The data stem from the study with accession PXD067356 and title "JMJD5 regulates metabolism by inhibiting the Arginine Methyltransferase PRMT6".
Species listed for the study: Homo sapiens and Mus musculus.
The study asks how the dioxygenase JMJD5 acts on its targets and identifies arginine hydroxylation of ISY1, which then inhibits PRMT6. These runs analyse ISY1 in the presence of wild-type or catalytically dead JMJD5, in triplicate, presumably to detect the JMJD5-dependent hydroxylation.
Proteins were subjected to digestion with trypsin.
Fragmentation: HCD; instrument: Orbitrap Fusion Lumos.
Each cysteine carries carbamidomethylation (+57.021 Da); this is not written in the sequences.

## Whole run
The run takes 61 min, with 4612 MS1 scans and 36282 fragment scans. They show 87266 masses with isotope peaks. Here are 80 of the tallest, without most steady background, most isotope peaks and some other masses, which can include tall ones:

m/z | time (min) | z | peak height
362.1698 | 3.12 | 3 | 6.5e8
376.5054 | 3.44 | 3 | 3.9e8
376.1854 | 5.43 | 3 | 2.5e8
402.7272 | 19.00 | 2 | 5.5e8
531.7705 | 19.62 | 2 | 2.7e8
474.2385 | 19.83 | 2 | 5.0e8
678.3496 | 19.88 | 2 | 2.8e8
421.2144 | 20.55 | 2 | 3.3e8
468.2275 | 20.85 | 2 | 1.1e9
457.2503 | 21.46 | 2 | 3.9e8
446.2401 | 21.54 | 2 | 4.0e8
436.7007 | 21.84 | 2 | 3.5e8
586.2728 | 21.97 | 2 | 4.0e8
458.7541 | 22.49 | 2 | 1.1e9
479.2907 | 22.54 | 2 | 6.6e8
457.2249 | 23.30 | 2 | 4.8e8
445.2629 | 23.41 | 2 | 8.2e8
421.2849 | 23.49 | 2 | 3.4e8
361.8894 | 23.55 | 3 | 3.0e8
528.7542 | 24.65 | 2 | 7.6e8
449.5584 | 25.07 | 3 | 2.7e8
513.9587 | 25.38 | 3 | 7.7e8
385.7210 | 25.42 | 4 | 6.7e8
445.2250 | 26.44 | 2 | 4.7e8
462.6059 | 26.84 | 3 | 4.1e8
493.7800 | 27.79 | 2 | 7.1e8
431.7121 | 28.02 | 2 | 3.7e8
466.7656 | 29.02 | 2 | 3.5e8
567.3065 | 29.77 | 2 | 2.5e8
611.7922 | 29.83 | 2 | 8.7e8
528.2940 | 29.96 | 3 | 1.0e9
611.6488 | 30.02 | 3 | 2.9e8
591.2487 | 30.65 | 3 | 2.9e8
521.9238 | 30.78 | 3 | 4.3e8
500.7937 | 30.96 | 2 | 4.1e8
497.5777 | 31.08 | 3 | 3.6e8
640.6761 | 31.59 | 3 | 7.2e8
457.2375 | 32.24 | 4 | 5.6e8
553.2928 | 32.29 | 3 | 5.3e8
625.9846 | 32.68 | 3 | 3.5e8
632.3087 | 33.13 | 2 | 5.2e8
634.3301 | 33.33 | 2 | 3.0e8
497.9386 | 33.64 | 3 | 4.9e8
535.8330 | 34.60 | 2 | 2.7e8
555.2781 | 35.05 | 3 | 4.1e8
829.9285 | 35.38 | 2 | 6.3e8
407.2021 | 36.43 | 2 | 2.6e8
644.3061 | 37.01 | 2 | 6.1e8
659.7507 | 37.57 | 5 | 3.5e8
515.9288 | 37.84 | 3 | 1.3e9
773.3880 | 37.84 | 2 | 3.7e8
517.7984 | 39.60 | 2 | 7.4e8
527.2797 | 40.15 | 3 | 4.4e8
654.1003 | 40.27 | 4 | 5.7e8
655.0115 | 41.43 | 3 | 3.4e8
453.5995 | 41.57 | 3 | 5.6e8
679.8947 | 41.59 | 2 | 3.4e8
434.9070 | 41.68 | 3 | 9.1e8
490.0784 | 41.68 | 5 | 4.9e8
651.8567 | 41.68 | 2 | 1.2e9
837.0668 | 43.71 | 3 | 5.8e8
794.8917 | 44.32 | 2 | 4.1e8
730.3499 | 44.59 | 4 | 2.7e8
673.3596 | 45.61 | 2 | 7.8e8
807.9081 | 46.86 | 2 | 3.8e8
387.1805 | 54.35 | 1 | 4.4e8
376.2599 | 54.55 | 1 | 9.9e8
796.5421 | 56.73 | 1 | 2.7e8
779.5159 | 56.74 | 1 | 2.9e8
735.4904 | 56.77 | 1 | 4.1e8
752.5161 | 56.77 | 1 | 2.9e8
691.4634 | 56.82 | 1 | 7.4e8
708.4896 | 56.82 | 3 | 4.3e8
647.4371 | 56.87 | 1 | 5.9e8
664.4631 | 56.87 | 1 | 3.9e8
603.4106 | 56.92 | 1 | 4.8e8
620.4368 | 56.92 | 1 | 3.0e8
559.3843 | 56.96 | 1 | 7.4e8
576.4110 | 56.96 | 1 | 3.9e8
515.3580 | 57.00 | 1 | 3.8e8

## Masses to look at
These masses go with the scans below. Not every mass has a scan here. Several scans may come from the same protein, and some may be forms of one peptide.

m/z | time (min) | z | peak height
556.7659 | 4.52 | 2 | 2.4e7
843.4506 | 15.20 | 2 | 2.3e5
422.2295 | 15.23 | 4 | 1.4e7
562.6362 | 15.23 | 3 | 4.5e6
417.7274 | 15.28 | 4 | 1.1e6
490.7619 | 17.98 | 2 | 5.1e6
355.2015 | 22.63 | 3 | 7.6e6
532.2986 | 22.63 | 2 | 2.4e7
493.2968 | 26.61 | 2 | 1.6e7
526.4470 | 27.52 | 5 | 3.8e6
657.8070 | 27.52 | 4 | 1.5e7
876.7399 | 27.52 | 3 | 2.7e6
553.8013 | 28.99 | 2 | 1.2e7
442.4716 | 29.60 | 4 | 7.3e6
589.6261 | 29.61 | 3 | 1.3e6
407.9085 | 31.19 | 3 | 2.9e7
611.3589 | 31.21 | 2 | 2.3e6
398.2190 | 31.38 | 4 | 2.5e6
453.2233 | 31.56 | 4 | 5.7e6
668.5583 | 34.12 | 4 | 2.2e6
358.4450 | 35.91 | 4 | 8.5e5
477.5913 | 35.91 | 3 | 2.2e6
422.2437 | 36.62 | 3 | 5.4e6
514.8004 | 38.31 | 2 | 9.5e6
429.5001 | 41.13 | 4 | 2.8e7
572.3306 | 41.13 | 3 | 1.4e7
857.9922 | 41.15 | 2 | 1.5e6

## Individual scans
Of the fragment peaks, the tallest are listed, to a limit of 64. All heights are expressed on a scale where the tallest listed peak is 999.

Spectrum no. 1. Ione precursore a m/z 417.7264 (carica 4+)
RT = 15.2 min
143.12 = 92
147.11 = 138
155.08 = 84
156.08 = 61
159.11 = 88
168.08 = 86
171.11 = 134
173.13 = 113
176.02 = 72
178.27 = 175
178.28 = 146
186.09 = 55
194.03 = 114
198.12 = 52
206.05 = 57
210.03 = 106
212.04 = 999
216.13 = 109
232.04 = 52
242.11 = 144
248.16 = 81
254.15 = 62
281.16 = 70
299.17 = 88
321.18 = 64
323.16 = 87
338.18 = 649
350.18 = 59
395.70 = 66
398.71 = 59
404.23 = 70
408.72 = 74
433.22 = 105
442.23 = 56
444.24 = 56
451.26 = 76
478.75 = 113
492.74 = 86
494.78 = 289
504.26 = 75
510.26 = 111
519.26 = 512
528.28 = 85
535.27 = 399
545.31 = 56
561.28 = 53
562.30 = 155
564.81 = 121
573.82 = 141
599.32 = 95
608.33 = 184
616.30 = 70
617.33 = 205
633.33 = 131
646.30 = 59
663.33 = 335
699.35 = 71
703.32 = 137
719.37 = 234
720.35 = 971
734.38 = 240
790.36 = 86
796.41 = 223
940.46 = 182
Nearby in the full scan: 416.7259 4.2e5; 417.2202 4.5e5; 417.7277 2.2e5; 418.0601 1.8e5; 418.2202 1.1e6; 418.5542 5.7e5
Rank 1: no reliable match

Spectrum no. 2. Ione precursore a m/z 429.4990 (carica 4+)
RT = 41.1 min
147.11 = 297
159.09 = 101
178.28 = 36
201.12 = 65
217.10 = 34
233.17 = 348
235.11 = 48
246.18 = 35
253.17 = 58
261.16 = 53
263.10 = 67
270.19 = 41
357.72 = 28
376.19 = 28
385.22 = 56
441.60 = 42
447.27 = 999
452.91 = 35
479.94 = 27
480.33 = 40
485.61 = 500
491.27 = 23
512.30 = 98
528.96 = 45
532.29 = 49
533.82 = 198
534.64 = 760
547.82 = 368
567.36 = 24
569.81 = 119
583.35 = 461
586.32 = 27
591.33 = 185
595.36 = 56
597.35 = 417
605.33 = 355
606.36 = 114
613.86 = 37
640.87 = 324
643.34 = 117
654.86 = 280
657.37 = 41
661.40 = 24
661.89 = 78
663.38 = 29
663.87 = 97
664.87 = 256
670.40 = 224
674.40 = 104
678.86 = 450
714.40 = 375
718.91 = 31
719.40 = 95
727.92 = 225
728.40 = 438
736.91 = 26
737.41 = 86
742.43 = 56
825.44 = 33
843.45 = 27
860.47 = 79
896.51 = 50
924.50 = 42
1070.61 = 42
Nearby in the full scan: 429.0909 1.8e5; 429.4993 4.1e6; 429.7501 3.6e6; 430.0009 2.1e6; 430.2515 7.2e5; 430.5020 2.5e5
Rank 1: LFDIRPIWSRNAVK
Conf.: secure, 99%
Identified fragments:
y1	147.11
W immonium	159.09
a2	233.17
int(FD-CO)	235.11
y2	246.18
b2	261.16
int(FD)	263.10
int(IR)	270.19
b3	376.19
int(DIR)	385.22
y11+++	447.27
int(IRPI)	480.33
y12+++	485.61
b8-H2O++	512.30
int(FDIR)	532.29
y13+++	534.64
y10++	613.86
y6-NH3	657.37
y11-H2O++	661.40
y11-NH3++	661.89
y11++	670.40
y6	674.40
y12-H2O++	718.91
y12-NH3++	719.40
y12++	727.92
b6	742.43
y7-NH3	843.45
y7	860.47
y9	1070.61

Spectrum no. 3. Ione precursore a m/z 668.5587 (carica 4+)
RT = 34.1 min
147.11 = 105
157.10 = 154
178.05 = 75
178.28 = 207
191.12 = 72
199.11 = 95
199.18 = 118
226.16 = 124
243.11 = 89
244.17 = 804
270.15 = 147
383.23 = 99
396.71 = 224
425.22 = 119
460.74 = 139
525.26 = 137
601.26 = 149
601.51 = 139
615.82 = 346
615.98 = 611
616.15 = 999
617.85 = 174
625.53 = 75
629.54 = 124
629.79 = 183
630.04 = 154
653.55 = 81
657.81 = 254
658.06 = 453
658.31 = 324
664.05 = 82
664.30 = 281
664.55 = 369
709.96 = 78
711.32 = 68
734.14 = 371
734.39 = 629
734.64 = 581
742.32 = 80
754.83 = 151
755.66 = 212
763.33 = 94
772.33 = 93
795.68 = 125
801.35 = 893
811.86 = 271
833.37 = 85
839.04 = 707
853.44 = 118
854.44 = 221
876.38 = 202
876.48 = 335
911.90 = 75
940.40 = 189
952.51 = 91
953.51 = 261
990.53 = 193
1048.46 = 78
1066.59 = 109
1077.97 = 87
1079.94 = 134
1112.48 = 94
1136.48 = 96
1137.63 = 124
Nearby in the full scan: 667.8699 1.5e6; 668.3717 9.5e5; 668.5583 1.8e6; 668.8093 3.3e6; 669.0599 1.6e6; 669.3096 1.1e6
Rank 1: [Carbamyl]-IIHRNDGAENSCTERDGWCLPK
Conf.: favoured, 80%
Identified fragments:
y1	147.11
b1	157.10
y2-H2O	226.16
y2	244.17
b6++	396.71
b7++	425.22
b8++	460.74
b9++	525.26
y20++++	601.26
y20++++ M+1	601.51
y21++++	629.54
y21++++ M+1	629.79
y21++++ M+2	630.04
precursor-H2O++++	664.05
precursor-NH3++++	664.30
precursor-NH3++++ M+1	664.55
y11++	711.32
y12++	754.83
y19+++	755.66
b19+++	772.33
y20+++	801.35
y13++	811.86
y21+++	839.04
y14++	876.38
y15++	911.90
y16++	940.40
b18++	1077.97

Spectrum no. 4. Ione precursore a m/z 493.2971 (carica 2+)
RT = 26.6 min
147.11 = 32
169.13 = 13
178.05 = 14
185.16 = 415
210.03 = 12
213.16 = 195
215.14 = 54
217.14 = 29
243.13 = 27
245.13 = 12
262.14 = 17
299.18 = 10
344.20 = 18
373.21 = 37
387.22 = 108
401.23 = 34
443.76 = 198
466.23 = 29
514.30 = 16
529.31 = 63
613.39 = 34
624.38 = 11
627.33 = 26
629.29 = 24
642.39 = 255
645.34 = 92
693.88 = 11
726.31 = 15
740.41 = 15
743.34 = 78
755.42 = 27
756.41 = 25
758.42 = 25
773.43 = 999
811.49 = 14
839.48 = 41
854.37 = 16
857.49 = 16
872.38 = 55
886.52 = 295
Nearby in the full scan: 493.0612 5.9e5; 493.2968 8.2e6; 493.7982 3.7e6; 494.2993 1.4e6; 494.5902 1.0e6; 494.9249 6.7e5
Rank 1: VLMLRPEK
Conf.: secure, 99%
Identified fragments:
y1	147.11
a2	185.16
b2	213.16
int(LM-CO)	217.14
int(LM)	245.13
b3	344.20
y3	373.21
y6++	387.22
int(MLR)	401.23
y7++	443.76
y4	529.31
b5	613.39
y5-H2O	624.38
y5	642.39
y6-H2O	755.42
y6-NH3	756.41
y6	773.43
a7	811.49
b7	839.48
y7	886.52
Probably co-isolated: LENYGFDK (2+, m/z 493.23): b2 243.13, y2 262.14, y4 466.23, y5 629.29, y6 743.34, y7 872.38

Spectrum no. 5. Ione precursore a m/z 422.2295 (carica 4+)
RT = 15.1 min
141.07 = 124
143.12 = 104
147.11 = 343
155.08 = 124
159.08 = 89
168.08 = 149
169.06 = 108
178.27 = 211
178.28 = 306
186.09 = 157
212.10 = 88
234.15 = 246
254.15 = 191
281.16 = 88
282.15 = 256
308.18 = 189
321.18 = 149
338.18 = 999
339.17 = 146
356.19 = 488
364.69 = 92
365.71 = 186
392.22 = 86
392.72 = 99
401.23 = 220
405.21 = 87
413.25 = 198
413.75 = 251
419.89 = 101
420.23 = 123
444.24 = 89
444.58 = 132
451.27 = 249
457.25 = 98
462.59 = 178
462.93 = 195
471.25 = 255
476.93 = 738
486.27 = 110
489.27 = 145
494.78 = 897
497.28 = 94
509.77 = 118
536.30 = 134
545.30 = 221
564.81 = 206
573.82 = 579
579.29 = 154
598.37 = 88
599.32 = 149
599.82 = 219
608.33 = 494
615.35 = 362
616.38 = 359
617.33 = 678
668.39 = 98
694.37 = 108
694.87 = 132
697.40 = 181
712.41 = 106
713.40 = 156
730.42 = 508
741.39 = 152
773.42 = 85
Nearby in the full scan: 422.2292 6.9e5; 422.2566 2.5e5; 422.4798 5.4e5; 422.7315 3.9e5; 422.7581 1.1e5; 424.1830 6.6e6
Rank 1: QGLGPSGTSGARKPASSK
Conf.: secure, 99%
Identified fragments:
int(GT-H2O)	141.07
y1	147.11
int(GP)	155.08
int(GT)	159.08
b2-H2O	168.08
b2-NH3	169.06
b2	186.09
y2	234.15
b3-H2O	281.16
b3-NH3	282.15
y3	321.18
b4-H2O	338.18
b4-NH3	339.17
b4	356.19
y4	392.22
y8-H2O++	413.75
y14+++	444.24
y14+++ M+1	444.58
y9++	451.27
y5-H2O	471.25
y5	489.27
y10++	494.78
y11-H2O++	536.30
y11++	545.30
y12-H2O++	564.81
y12++	573.82
b7-H2O	579.29
b13++	599.32
b13++ M+1	599.82
y13-H2O++	608.33
y13++	617.33
y15++	694.37
y15++ M+1	694.87

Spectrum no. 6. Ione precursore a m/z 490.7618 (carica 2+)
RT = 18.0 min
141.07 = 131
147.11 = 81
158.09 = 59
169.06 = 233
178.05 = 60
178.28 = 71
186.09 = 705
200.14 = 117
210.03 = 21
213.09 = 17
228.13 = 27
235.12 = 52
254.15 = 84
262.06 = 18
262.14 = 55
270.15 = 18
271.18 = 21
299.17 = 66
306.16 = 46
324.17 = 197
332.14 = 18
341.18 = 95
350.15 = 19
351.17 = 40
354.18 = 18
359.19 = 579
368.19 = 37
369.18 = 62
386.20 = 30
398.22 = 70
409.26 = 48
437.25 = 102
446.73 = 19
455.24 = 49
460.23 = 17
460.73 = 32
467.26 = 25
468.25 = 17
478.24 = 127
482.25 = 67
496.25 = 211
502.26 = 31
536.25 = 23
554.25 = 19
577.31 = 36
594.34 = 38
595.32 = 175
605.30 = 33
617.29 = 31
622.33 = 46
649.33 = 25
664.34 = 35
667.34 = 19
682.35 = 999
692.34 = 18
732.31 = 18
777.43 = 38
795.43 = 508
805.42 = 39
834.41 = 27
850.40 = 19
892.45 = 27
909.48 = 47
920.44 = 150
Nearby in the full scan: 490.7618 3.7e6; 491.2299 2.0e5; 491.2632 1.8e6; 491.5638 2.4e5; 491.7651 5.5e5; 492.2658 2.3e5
Rank 1: ANISVHPDK
Conf.: secure, 99%
Identified fragments:
y1	147.11
a2	158.09
b2-NH3	169.06
b2	186.09
int(NI-CO)	200.14
int(PD)	213.09
int(NI)	228.13
int(HP)	235.12
y2	262.14
a3	271.18
b3	299.17
int(SVH-H2O)	306.16
int(SVH)	324.17
y3-H2O	341.18
int(HPD)	350.15
y3	359.19
b4-H2O	368.19
b4-NH3	369.18
b4	386.20
y7++	398.22
int(ISVH)	437.25
y8-NH3++	446.73
y8++	455.24
b5-H2O	467.26
b5-NH3	468.25
y4-H2O	478.24
precursor-NH3++	482.25
y4	496.25
y5-H2O	577.31
a6	594.34
y5	595.32
b6-NH3	605.30
b6	622.33
y6-H2O	664.34
y6	682.35
y7-H2O	777.43
y7	795.43
b8	834.41
y8-NH3	892.45
y8	909.48

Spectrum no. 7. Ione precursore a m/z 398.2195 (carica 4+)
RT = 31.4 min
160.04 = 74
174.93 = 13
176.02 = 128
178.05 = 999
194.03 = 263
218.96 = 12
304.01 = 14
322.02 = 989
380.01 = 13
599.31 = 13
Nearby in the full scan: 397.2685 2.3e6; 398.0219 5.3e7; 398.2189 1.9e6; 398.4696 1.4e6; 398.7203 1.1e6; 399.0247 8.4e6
Rank 1: no peptide assigned

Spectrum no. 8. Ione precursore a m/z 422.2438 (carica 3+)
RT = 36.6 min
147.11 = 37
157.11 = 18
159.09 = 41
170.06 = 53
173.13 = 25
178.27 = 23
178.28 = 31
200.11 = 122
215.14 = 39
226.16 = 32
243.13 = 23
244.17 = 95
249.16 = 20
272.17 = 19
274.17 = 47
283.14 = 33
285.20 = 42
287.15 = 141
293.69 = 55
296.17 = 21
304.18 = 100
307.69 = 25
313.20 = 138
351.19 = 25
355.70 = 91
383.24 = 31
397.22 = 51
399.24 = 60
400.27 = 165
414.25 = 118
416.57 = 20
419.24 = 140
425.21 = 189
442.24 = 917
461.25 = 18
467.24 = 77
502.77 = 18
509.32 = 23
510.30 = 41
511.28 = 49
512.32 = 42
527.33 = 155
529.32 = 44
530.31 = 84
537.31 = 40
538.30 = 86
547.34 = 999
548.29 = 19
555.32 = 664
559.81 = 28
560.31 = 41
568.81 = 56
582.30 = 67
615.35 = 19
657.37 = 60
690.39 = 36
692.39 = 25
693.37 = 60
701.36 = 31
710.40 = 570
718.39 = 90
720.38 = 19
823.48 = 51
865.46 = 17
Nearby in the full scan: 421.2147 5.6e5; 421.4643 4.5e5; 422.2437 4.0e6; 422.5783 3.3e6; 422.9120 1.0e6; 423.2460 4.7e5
Rank 1: [Carbamyl]-RLELYFRPK
Conf.: probable, 85%
Identified fragments:
y1	147.11
b1	200.11
int(LE-CO)	215.14
y2-H2O	226.16
int(LE)	243.13
y2	244.17
y4++	274.17
a2	285.20
b2-NH3	296.17
int(FR)	304.18
b2	313.20
y5++	355.70
y3-NH3	383.24
y3	400.27
a3	414.25
precursor-NH3+++	416.57
b3-NH3	425.21
b3	442.24
int(YFR)	467.24
b7-NH3++	502.77
b7++	511.28
a4	527.33
y4-H2O	529.32
y4-NH3	530.31
b4-H2O	537.31
b4-NH3	538.30
y4	547.34
b4	555.32
b8++	559.81
a5	690.39
y5-NH3	693.37
b5-NH3	701.36
y5	710.40
b5	718.39
y6	823.48
b6	865.46

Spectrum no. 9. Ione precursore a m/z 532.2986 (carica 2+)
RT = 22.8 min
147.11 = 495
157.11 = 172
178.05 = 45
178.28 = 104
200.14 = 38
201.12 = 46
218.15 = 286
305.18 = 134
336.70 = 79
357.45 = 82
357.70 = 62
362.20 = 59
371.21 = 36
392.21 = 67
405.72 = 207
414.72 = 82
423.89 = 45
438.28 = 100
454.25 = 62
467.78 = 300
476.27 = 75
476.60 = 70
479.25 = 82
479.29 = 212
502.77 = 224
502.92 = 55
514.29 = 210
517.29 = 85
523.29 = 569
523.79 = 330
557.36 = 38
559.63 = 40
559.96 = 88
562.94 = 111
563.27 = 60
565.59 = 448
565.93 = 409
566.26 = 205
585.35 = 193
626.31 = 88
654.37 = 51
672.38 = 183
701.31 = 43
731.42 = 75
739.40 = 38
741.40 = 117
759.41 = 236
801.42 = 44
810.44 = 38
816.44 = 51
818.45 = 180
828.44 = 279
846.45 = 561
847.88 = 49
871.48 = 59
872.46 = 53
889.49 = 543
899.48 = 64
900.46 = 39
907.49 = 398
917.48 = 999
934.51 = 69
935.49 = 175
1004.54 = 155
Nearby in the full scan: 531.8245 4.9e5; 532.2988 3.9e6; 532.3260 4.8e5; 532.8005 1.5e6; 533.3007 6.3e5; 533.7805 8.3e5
Rank 1: RPALFSSSAK
Conf.: secure, 99%
Identified fragments:
y1	147.11
y2-H2O	200.14
y2-NH3	201.12
y2	218.15
y3	305.18
b6++	336.70
b7-H2O++	371.21
y4	392.21
b8-H2O++	414.72
b4	438.28
y9++	454.25
y5	479.25
precursor-H2O++	523.29
precursor-NH3++	523.79
a5	557.36
b5	585.35
y6	626.31
b6-H2O	654.37
b6	672.38
a7	731.42
y7	739.40
b7-H2O	741.40
b7	759.41
y8	810.44
a8	818.45
b8-H2O	828.44
b8	846.45
a9	889.49
b9-H2O	899.48
b9-NH3	900.46
y9	907.49
b9	917.48

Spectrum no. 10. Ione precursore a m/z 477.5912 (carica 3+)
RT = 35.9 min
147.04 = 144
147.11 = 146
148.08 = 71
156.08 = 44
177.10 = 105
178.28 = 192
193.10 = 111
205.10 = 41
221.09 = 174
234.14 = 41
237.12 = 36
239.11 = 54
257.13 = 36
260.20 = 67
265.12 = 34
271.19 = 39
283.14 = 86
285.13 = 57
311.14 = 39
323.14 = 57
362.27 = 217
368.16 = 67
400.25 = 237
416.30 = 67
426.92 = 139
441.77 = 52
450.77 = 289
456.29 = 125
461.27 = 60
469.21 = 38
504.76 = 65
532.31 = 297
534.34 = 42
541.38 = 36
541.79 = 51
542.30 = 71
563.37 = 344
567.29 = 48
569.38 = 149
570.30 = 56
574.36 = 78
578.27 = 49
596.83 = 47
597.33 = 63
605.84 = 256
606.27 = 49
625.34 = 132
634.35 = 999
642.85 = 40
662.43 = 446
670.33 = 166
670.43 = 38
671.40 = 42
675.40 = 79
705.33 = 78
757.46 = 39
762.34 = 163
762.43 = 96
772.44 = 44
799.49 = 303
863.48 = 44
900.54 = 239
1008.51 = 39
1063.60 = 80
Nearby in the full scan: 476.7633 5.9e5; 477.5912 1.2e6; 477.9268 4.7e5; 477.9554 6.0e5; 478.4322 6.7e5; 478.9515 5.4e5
Rank 1: YGFYTHVFRLK
Conf.: secure, 99%
Identified fragments:
y1	147.11
int(GF-CO)	177.10
a2	193.10
int(GF)	205.10
b2	221.09
int(YT-CO)	237.12
int(TH)	239.11
y2	260.20
int(YT)	265.12
int(FY-CO)	283.14
int(FY)	311.14
b3	368.16
y6++	400.25
y3	416.30
y7-H2O++	441.77
y7++	450.77
int(GFYT)	469.21
y8++	532.31
y4	563.37
y9-H2O++	596.83
y9-NH3++	597.33
y9++	605.84
y10-H2O++	625.34
y10++	634.35
y5	662.43
y6	799.49
y7	900.54
y8	1063.60

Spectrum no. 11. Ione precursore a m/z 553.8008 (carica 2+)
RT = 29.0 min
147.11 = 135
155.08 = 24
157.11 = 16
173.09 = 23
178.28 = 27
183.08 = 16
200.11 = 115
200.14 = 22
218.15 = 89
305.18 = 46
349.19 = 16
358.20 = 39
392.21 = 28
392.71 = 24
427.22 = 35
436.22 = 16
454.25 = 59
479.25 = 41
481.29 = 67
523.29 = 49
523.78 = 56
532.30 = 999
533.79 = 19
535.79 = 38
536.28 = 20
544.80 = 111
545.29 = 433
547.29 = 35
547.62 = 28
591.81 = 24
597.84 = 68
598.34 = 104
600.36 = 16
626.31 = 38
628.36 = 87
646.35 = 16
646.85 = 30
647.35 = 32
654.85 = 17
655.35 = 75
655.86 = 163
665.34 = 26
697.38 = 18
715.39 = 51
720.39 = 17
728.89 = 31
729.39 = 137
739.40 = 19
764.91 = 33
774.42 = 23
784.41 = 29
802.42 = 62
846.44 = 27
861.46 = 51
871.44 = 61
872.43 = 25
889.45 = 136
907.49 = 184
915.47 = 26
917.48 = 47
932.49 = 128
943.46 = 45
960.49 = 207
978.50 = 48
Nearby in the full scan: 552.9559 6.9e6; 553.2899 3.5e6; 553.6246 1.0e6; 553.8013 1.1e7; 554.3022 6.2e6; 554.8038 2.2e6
Against scan 9, this peptide measures about 43.00 Da heavier. The peaks in common include that scan's y2, y3, y4, y5, y6, y7, y9 and y9++. Shifted by that mass, divided by the ion's charge: that scan's b4 to 481.29, b5 to 628.36, b6 to 715.39, b6++ to 358.20, b7 to 802.42.
Rank 1: [Carbamyl]-RPALFSSSAK
Conf.: probable, 85%
Identified fragments:
y1	147.11
b1	200.11
y2-H2O	200.14
y2	218.15
y3	305.18
b6-H2O++	349.19
b6++	358.20
y4	392.21
b7-H2O++	392.71
b8-H2O++	436.22
y9++	454.25
y5	479.25
b4	481.29
precursor-H2O++	544.80
precursor-NH3++	545.29
a5	600.36
y6	626.31
b5	628.36
b6-H2O	697.38
b6	715.39
y7	739.40
a7	774.42
b7-H2O	784.41
b7	802.42
a8	861.46
b8-H2O	871.44
b8-NH3	872.43
b8	889.45
y9	907.49
a9	932.49
b9-NH3	943.46
b9	960.49

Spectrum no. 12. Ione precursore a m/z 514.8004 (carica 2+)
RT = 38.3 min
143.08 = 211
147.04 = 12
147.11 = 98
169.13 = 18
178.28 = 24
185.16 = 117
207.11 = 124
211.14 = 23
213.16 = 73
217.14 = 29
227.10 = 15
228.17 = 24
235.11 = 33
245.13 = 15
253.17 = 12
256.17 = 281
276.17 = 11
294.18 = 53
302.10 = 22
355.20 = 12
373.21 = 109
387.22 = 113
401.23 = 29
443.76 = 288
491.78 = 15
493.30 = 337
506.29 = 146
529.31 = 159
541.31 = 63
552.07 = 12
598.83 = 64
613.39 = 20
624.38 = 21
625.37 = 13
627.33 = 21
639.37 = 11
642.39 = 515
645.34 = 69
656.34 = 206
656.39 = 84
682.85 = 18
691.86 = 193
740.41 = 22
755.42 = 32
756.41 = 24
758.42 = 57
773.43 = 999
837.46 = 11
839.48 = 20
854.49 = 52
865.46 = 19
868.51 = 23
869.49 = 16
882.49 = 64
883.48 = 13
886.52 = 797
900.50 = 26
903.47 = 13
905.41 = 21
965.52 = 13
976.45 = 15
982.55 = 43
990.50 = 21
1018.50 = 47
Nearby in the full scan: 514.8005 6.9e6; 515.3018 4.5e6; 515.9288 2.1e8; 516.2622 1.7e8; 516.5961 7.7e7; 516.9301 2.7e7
Compared with scan 4, the neutral mass is about 43.01 Da heavier. Recurring here: that scan's y1, y3, y4, y5, y6, y6++, y7 and y7++. Shifted by that mass: scan 4's b2 to 256.17, b5 to 656.39, b7 to 882.49.
Rank 1: [Carbamyl]-VLMLRPEK
Conf.: probable, 85%
Identified fragments:
b1	143.08
y1	147.11
int(LM-CO)	217.14
int(PE)	227.10
a2	228.17
int(LM)	245.13
b2	256.17
y3-H2O	355.20
y3	373.21
y6++	387.22
int(MLR)	401.23
y7++	443.76
precursor-NH3++	506.29
y4	529.31
y5-H2O	624.38
y5-NH3	625.37
b5-NH3	639.37
y5	642.39
b5	656.39
y6-H2O	755.42
y6-NH3	756.41
y6	773.43
a7	854.49
b7-NH3	865.46
y7-H2O	868.51
y7-NH3	869.49
b7	882.49
y7	886.52

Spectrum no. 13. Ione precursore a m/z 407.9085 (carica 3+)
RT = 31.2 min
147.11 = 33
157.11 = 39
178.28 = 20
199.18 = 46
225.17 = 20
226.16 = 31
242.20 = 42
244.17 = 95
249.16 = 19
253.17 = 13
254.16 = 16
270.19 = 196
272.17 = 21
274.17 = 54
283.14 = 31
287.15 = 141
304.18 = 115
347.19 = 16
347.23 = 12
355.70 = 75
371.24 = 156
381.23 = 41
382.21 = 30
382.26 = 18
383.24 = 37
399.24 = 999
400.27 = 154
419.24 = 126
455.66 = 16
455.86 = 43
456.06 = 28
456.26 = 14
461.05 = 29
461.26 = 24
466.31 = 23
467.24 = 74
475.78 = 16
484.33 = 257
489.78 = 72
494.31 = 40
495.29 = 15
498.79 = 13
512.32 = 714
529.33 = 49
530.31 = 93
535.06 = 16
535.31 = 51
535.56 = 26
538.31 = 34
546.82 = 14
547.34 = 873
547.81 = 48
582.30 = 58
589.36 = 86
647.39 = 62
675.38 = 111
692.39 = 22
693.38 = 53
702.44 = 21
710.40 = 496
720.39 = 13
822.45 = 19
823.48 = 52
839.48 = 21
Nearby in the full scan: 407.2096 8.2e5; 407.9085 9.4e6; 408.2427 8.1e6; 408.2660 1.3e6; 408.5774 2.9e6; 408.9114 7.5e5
Relative to scan 8, the neutral mass is about 43.01 Da lighter. The peaks in common include scan 8's y1, y2, y3, y4, y4++, y5, y5++ and y6. Moved by the same mass: scan 8's b2 to 270.19, b3 to 399.24, b4 to 512.32, b5 to 675.38, b6 to 822.45.
Rank 1: RLELYFRPK
Conf.: secure, 99%
Identified fragments:
y1	147.11
y2-H2O	226.16
a2	242.20
y2	244.17
b2-NH3	253.17
int(RP)	254.16
b2	270.19
y4++	274.17
int(FR)	304.18
y5-NH3++	347.19
y5++	355.70
a3	371.24
b3-H2O	381.23
b3-NH3	382.21
y3-H2O	382.26
y3-NH3	383.24
b3	399.24
y3	400.27
int(YFR)	467.24
a4	484.33
b7++	489.78
b4-H2O	494.31
b4-NH3	495.29
b4	512.32
y4-H2O	529.33
y4-NH3	530.31
b8++	538.31
y4	547.34
a5	647.39
b5	675.38
y5-NH3	693.38
y5	710.40
b6	822.45
y6	823.48

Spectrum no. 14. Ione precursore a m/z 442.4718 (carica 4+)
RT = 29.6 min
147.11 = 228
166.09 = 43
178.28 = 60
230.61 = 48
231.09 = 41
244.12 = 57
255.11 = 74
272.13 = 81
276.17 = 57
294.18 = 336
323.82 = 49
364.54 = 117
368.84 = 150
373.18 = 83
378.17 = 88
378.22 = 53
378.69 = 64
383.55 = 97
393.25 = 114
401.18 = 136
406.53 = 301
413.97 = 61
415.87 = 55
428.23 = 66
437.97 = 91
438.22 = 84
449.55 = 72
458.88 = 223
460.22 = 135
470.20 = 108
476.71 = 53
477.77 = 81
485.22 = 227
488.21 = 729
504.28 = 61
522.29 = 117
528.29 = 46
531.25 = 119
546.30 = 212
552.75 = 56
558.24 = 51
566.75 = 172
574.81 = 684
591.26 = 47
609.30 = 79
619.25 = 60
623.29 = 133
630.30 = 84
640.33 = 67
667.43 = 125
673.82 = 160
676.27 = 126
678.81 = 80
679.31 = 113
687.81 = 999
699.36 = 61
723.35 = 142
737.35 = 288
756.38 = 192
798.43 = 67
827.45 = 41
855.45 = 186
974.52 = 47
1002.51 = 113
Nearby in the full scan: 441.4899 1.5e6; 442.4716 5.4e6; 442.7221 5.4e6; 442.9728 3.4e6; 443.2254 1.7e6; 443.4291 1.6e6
Rank 1: DRESMGHRYIEVFK
Conf.: secure, 99%
Identified fragments:
y1	147.11
b2-NH3	255.11
b2	272.13
y2-H2O	276.17
y2	294.18
b8+++	323.82
y8+++	364.54
a3	373.18
b9+++	378.17
y9+++	383.55
y3	393.25
b3	401.18
b10+++	415.87
precursor-H2O++++	437.97
precursor-NH3++++	438.22
b11+++	458.88
a4	460.22
b4-H2O	470.20
b8-NH3++	476.71
y7++	477.77
b8++	485.22
b4	488.21
y4-H2O	504.28
y4	522.29
y8++	546.30
b9-NH3++	558.24
b9++	566.75
y9++	574.81
a5	591.26
b5	619.25
b10++	623.29
y10++	640.33
b6	676.27
b11-H2O++	678.81
b11-NH3++	679.31
b11++	687.81
b12++	737.35

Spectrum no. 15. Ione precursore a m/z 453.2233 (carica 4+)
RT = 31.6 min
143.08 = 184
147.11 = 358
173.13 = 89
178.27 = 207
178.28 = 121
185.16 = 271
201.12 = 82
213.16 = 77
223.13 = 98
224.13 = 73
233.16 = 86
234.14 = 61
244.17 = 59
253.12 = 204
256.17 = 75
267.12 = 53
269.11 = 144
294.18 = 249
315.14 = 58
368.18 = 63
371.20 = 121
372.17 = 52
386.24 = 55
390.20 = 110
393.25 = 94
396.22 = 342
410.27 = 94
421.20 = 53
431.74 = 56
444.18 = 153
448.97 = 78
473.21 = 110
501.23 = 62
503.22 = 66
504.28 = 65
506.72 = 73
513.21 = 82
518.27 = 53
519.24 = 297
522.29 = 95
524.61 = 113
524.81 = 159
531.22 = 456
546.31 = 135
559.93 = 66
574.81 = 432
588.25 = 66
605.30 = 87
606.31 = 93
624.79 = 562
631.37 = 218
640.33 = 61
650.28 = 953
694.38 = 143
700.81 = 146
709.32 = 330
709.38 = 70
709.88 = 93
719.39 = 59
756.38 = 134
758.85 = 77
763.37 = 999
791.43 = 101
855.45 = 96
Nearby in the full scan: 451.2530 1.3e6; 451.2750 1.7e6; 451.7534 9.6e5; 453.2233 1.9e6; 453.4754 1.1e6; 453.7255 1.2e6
Relative to scan 14, this peptide measures about 43.01 Da heavier. The peaks in common include that scan's y1, y2, y3, y4, y8++, y9++ and y10++. Shifted by that mass, divided by the ion's charge: scan 14's b2 to 315.14, b3 to 444.18, b4 to 531.22, b8++ to 506.72, b9++ to 588.25.
Rank 1: [Carbamyl]-DRESMGHRYIEVFK
Conf.: favoured, 80%
Identified fragments:
y1	147.11
y2	294.18
b2	315.14
y3	393.25
b3	444.18
precursor-NH3++++	448.97
b11+++	473.21
a4	503.22
y4-H2O	504.28
b8++	506.72
b4-H2O	513.21
y4	522.29
b4	531.22
y8++	546.31
y9++	574.81
b9++	588.25
y10++	640.33
b11-NH3++	700.81
b11++	709.32
b12++	758.85

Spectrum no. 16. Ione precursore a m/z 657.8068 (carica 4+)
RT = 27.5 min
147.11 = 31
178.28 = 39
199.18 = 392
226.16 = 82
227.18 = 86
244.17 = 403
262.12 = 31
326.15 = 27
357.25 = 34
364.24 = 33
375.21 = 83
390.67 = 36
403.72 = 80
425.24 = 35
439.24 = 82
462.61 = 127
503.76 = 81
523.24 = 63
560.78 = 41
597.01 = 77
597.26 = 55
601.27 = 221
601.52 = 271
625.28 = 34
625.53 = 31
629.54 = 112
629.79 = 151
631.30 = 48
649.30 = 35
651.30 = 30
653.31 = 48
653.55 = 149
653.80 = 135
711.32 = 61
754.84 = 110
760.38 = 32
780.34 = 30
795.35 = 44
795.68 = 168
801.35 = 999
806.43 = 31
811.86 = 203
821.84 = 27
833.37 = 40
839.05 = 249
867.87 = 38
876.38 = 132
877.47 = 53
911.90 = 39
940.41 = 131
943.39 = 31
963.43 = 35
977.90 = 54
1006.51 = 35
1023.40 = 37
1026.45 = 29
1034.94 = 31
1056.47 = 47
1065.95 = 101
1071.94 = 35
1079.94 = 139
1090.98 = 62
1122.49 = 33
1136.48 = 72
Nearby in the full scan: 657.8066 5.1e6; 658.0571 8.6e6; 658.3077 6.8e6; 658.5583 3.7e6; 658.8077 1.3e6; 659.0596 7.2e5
Rank 1: IIHRNDGAENSCTERDGWCLPK
Conf.: secure, 99%
Identified fragments:
y1	147.11
a2	199.18
y2-H2O	226.16
b2	227.18
y2	244.17
y3	357.25
b3	364.24
b6++	375.21
b7++	403.72
b8++	439.24
b9++	503.76
int(HRND)	523.24
b10++	560.78
y20++++	601.27
y20++++ M+1	601.52
y21++++	629.54
y21++++ M+1	629.79
y10++	631.30
precursor-H2O++++	653.31
precursor-NH3++++	653.55
precursor-NH3++++ M+1	653.80
y11++	711.32
y12++	754.84
y6	760.38
y20+++	801.35
b7	806.43
y13++	811.86
y21+++	839.05
y14-NH3++	867.87
y14++	876.38
b8	877.47
y15++	911.90
y16++	940.41
b17++	963.43
b9	1006.51
b18++	1056.47
b19++	1136.48

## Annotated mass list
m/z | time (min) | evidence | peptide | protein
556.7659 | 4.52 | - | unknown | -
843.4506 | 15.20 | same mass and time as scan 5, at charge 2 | QGLGPSGTSGARKPASSK | GTF3C5
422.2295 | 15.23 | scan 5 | QGLGPSGTSGARKPASSK | GTF3C5
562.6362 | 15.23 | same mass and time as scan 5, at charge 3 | QGLGPSGTSGARKPASSK | GTF3C5
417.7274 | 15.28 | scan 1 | unknown | -
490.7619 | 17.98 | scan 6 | ANISVHPDK | GTF3C5
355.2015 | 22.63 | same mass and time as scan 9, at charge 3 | RPALFSSSAK | GTF3C5
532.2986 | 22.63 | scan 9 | RPALFSSSAK | GTF3C5
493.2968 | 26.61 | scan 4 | VLMLRPEK | GTF3C5
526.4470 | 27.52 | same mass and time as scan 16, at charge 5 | IIHRNDGAENSCTERDGWCLPK | GTF3C5
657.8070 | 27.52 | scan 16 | IIHRNDGAENSCTERDGWCLPK | GTF3C5
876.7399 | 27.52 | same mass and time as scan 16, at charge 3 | IIHRNDGAENSCTERDGWCLPK | GTF3C5
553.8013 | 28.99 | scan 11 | [Carbamyl]-RPALFSSSAK | GTF3C5
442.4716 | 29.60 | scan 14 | DRESMGHRYIEVFK | HNRNPF
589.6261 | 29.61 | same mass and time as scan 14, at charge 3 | DRESMGHRYIEVFK | HNRNPF
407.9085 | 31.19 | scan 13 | RLELYFRPK | GTF3C5
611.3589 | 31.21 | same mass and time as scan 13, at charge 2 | RLELYFRPK | GTF3C5
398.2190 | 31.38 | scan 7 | unknown | -
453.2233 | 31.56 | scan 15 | [Carbamyl]-DRESMGHRYIEVFK (uncertain) | HNRNPF, if the peptide is right
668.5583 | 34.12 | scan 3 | [Carbamyl]-IIHRNDGAENSCTERDGWCLPK (uncertain) | GTF3C5, if the peptide is right
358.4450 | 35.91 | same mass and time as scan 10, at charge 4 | YGFYTHVFRLK | F2 of Bos taurus, a contaminant
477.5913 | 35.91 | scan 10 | YGFYTHVFRLK | F2 of Bos taurus, a contaminant
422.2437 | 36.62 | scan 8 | [Carbamyl]-RLELYFRPK | GTF3C5
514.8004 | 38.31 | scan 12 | [Carbamyl]-VLMLRPEK | GTF3C5
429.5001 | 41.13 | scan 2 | LFDIRPIWSRNAVK | GTF3C5
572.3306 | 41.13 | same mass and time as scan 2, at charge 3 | LFDIRPIWSRNAVK | GTF3C5
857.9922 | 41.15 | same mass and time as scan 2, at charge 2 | LFDIRPIWSRNAVK | GTF3C5

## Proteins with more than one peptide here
- Scans 2, 4, 5, 6, 8, 9, 11, 12, 13 and 16: 7 peptides of General transcription factor 3C polypeptide 5 (GTF3C5, Q9Y5Q8). These scans cover residues 59-67, 149-156, 257-279, 368-385, 421-442 and 463-472 of its 519 residues. Scan 3 may belong here too.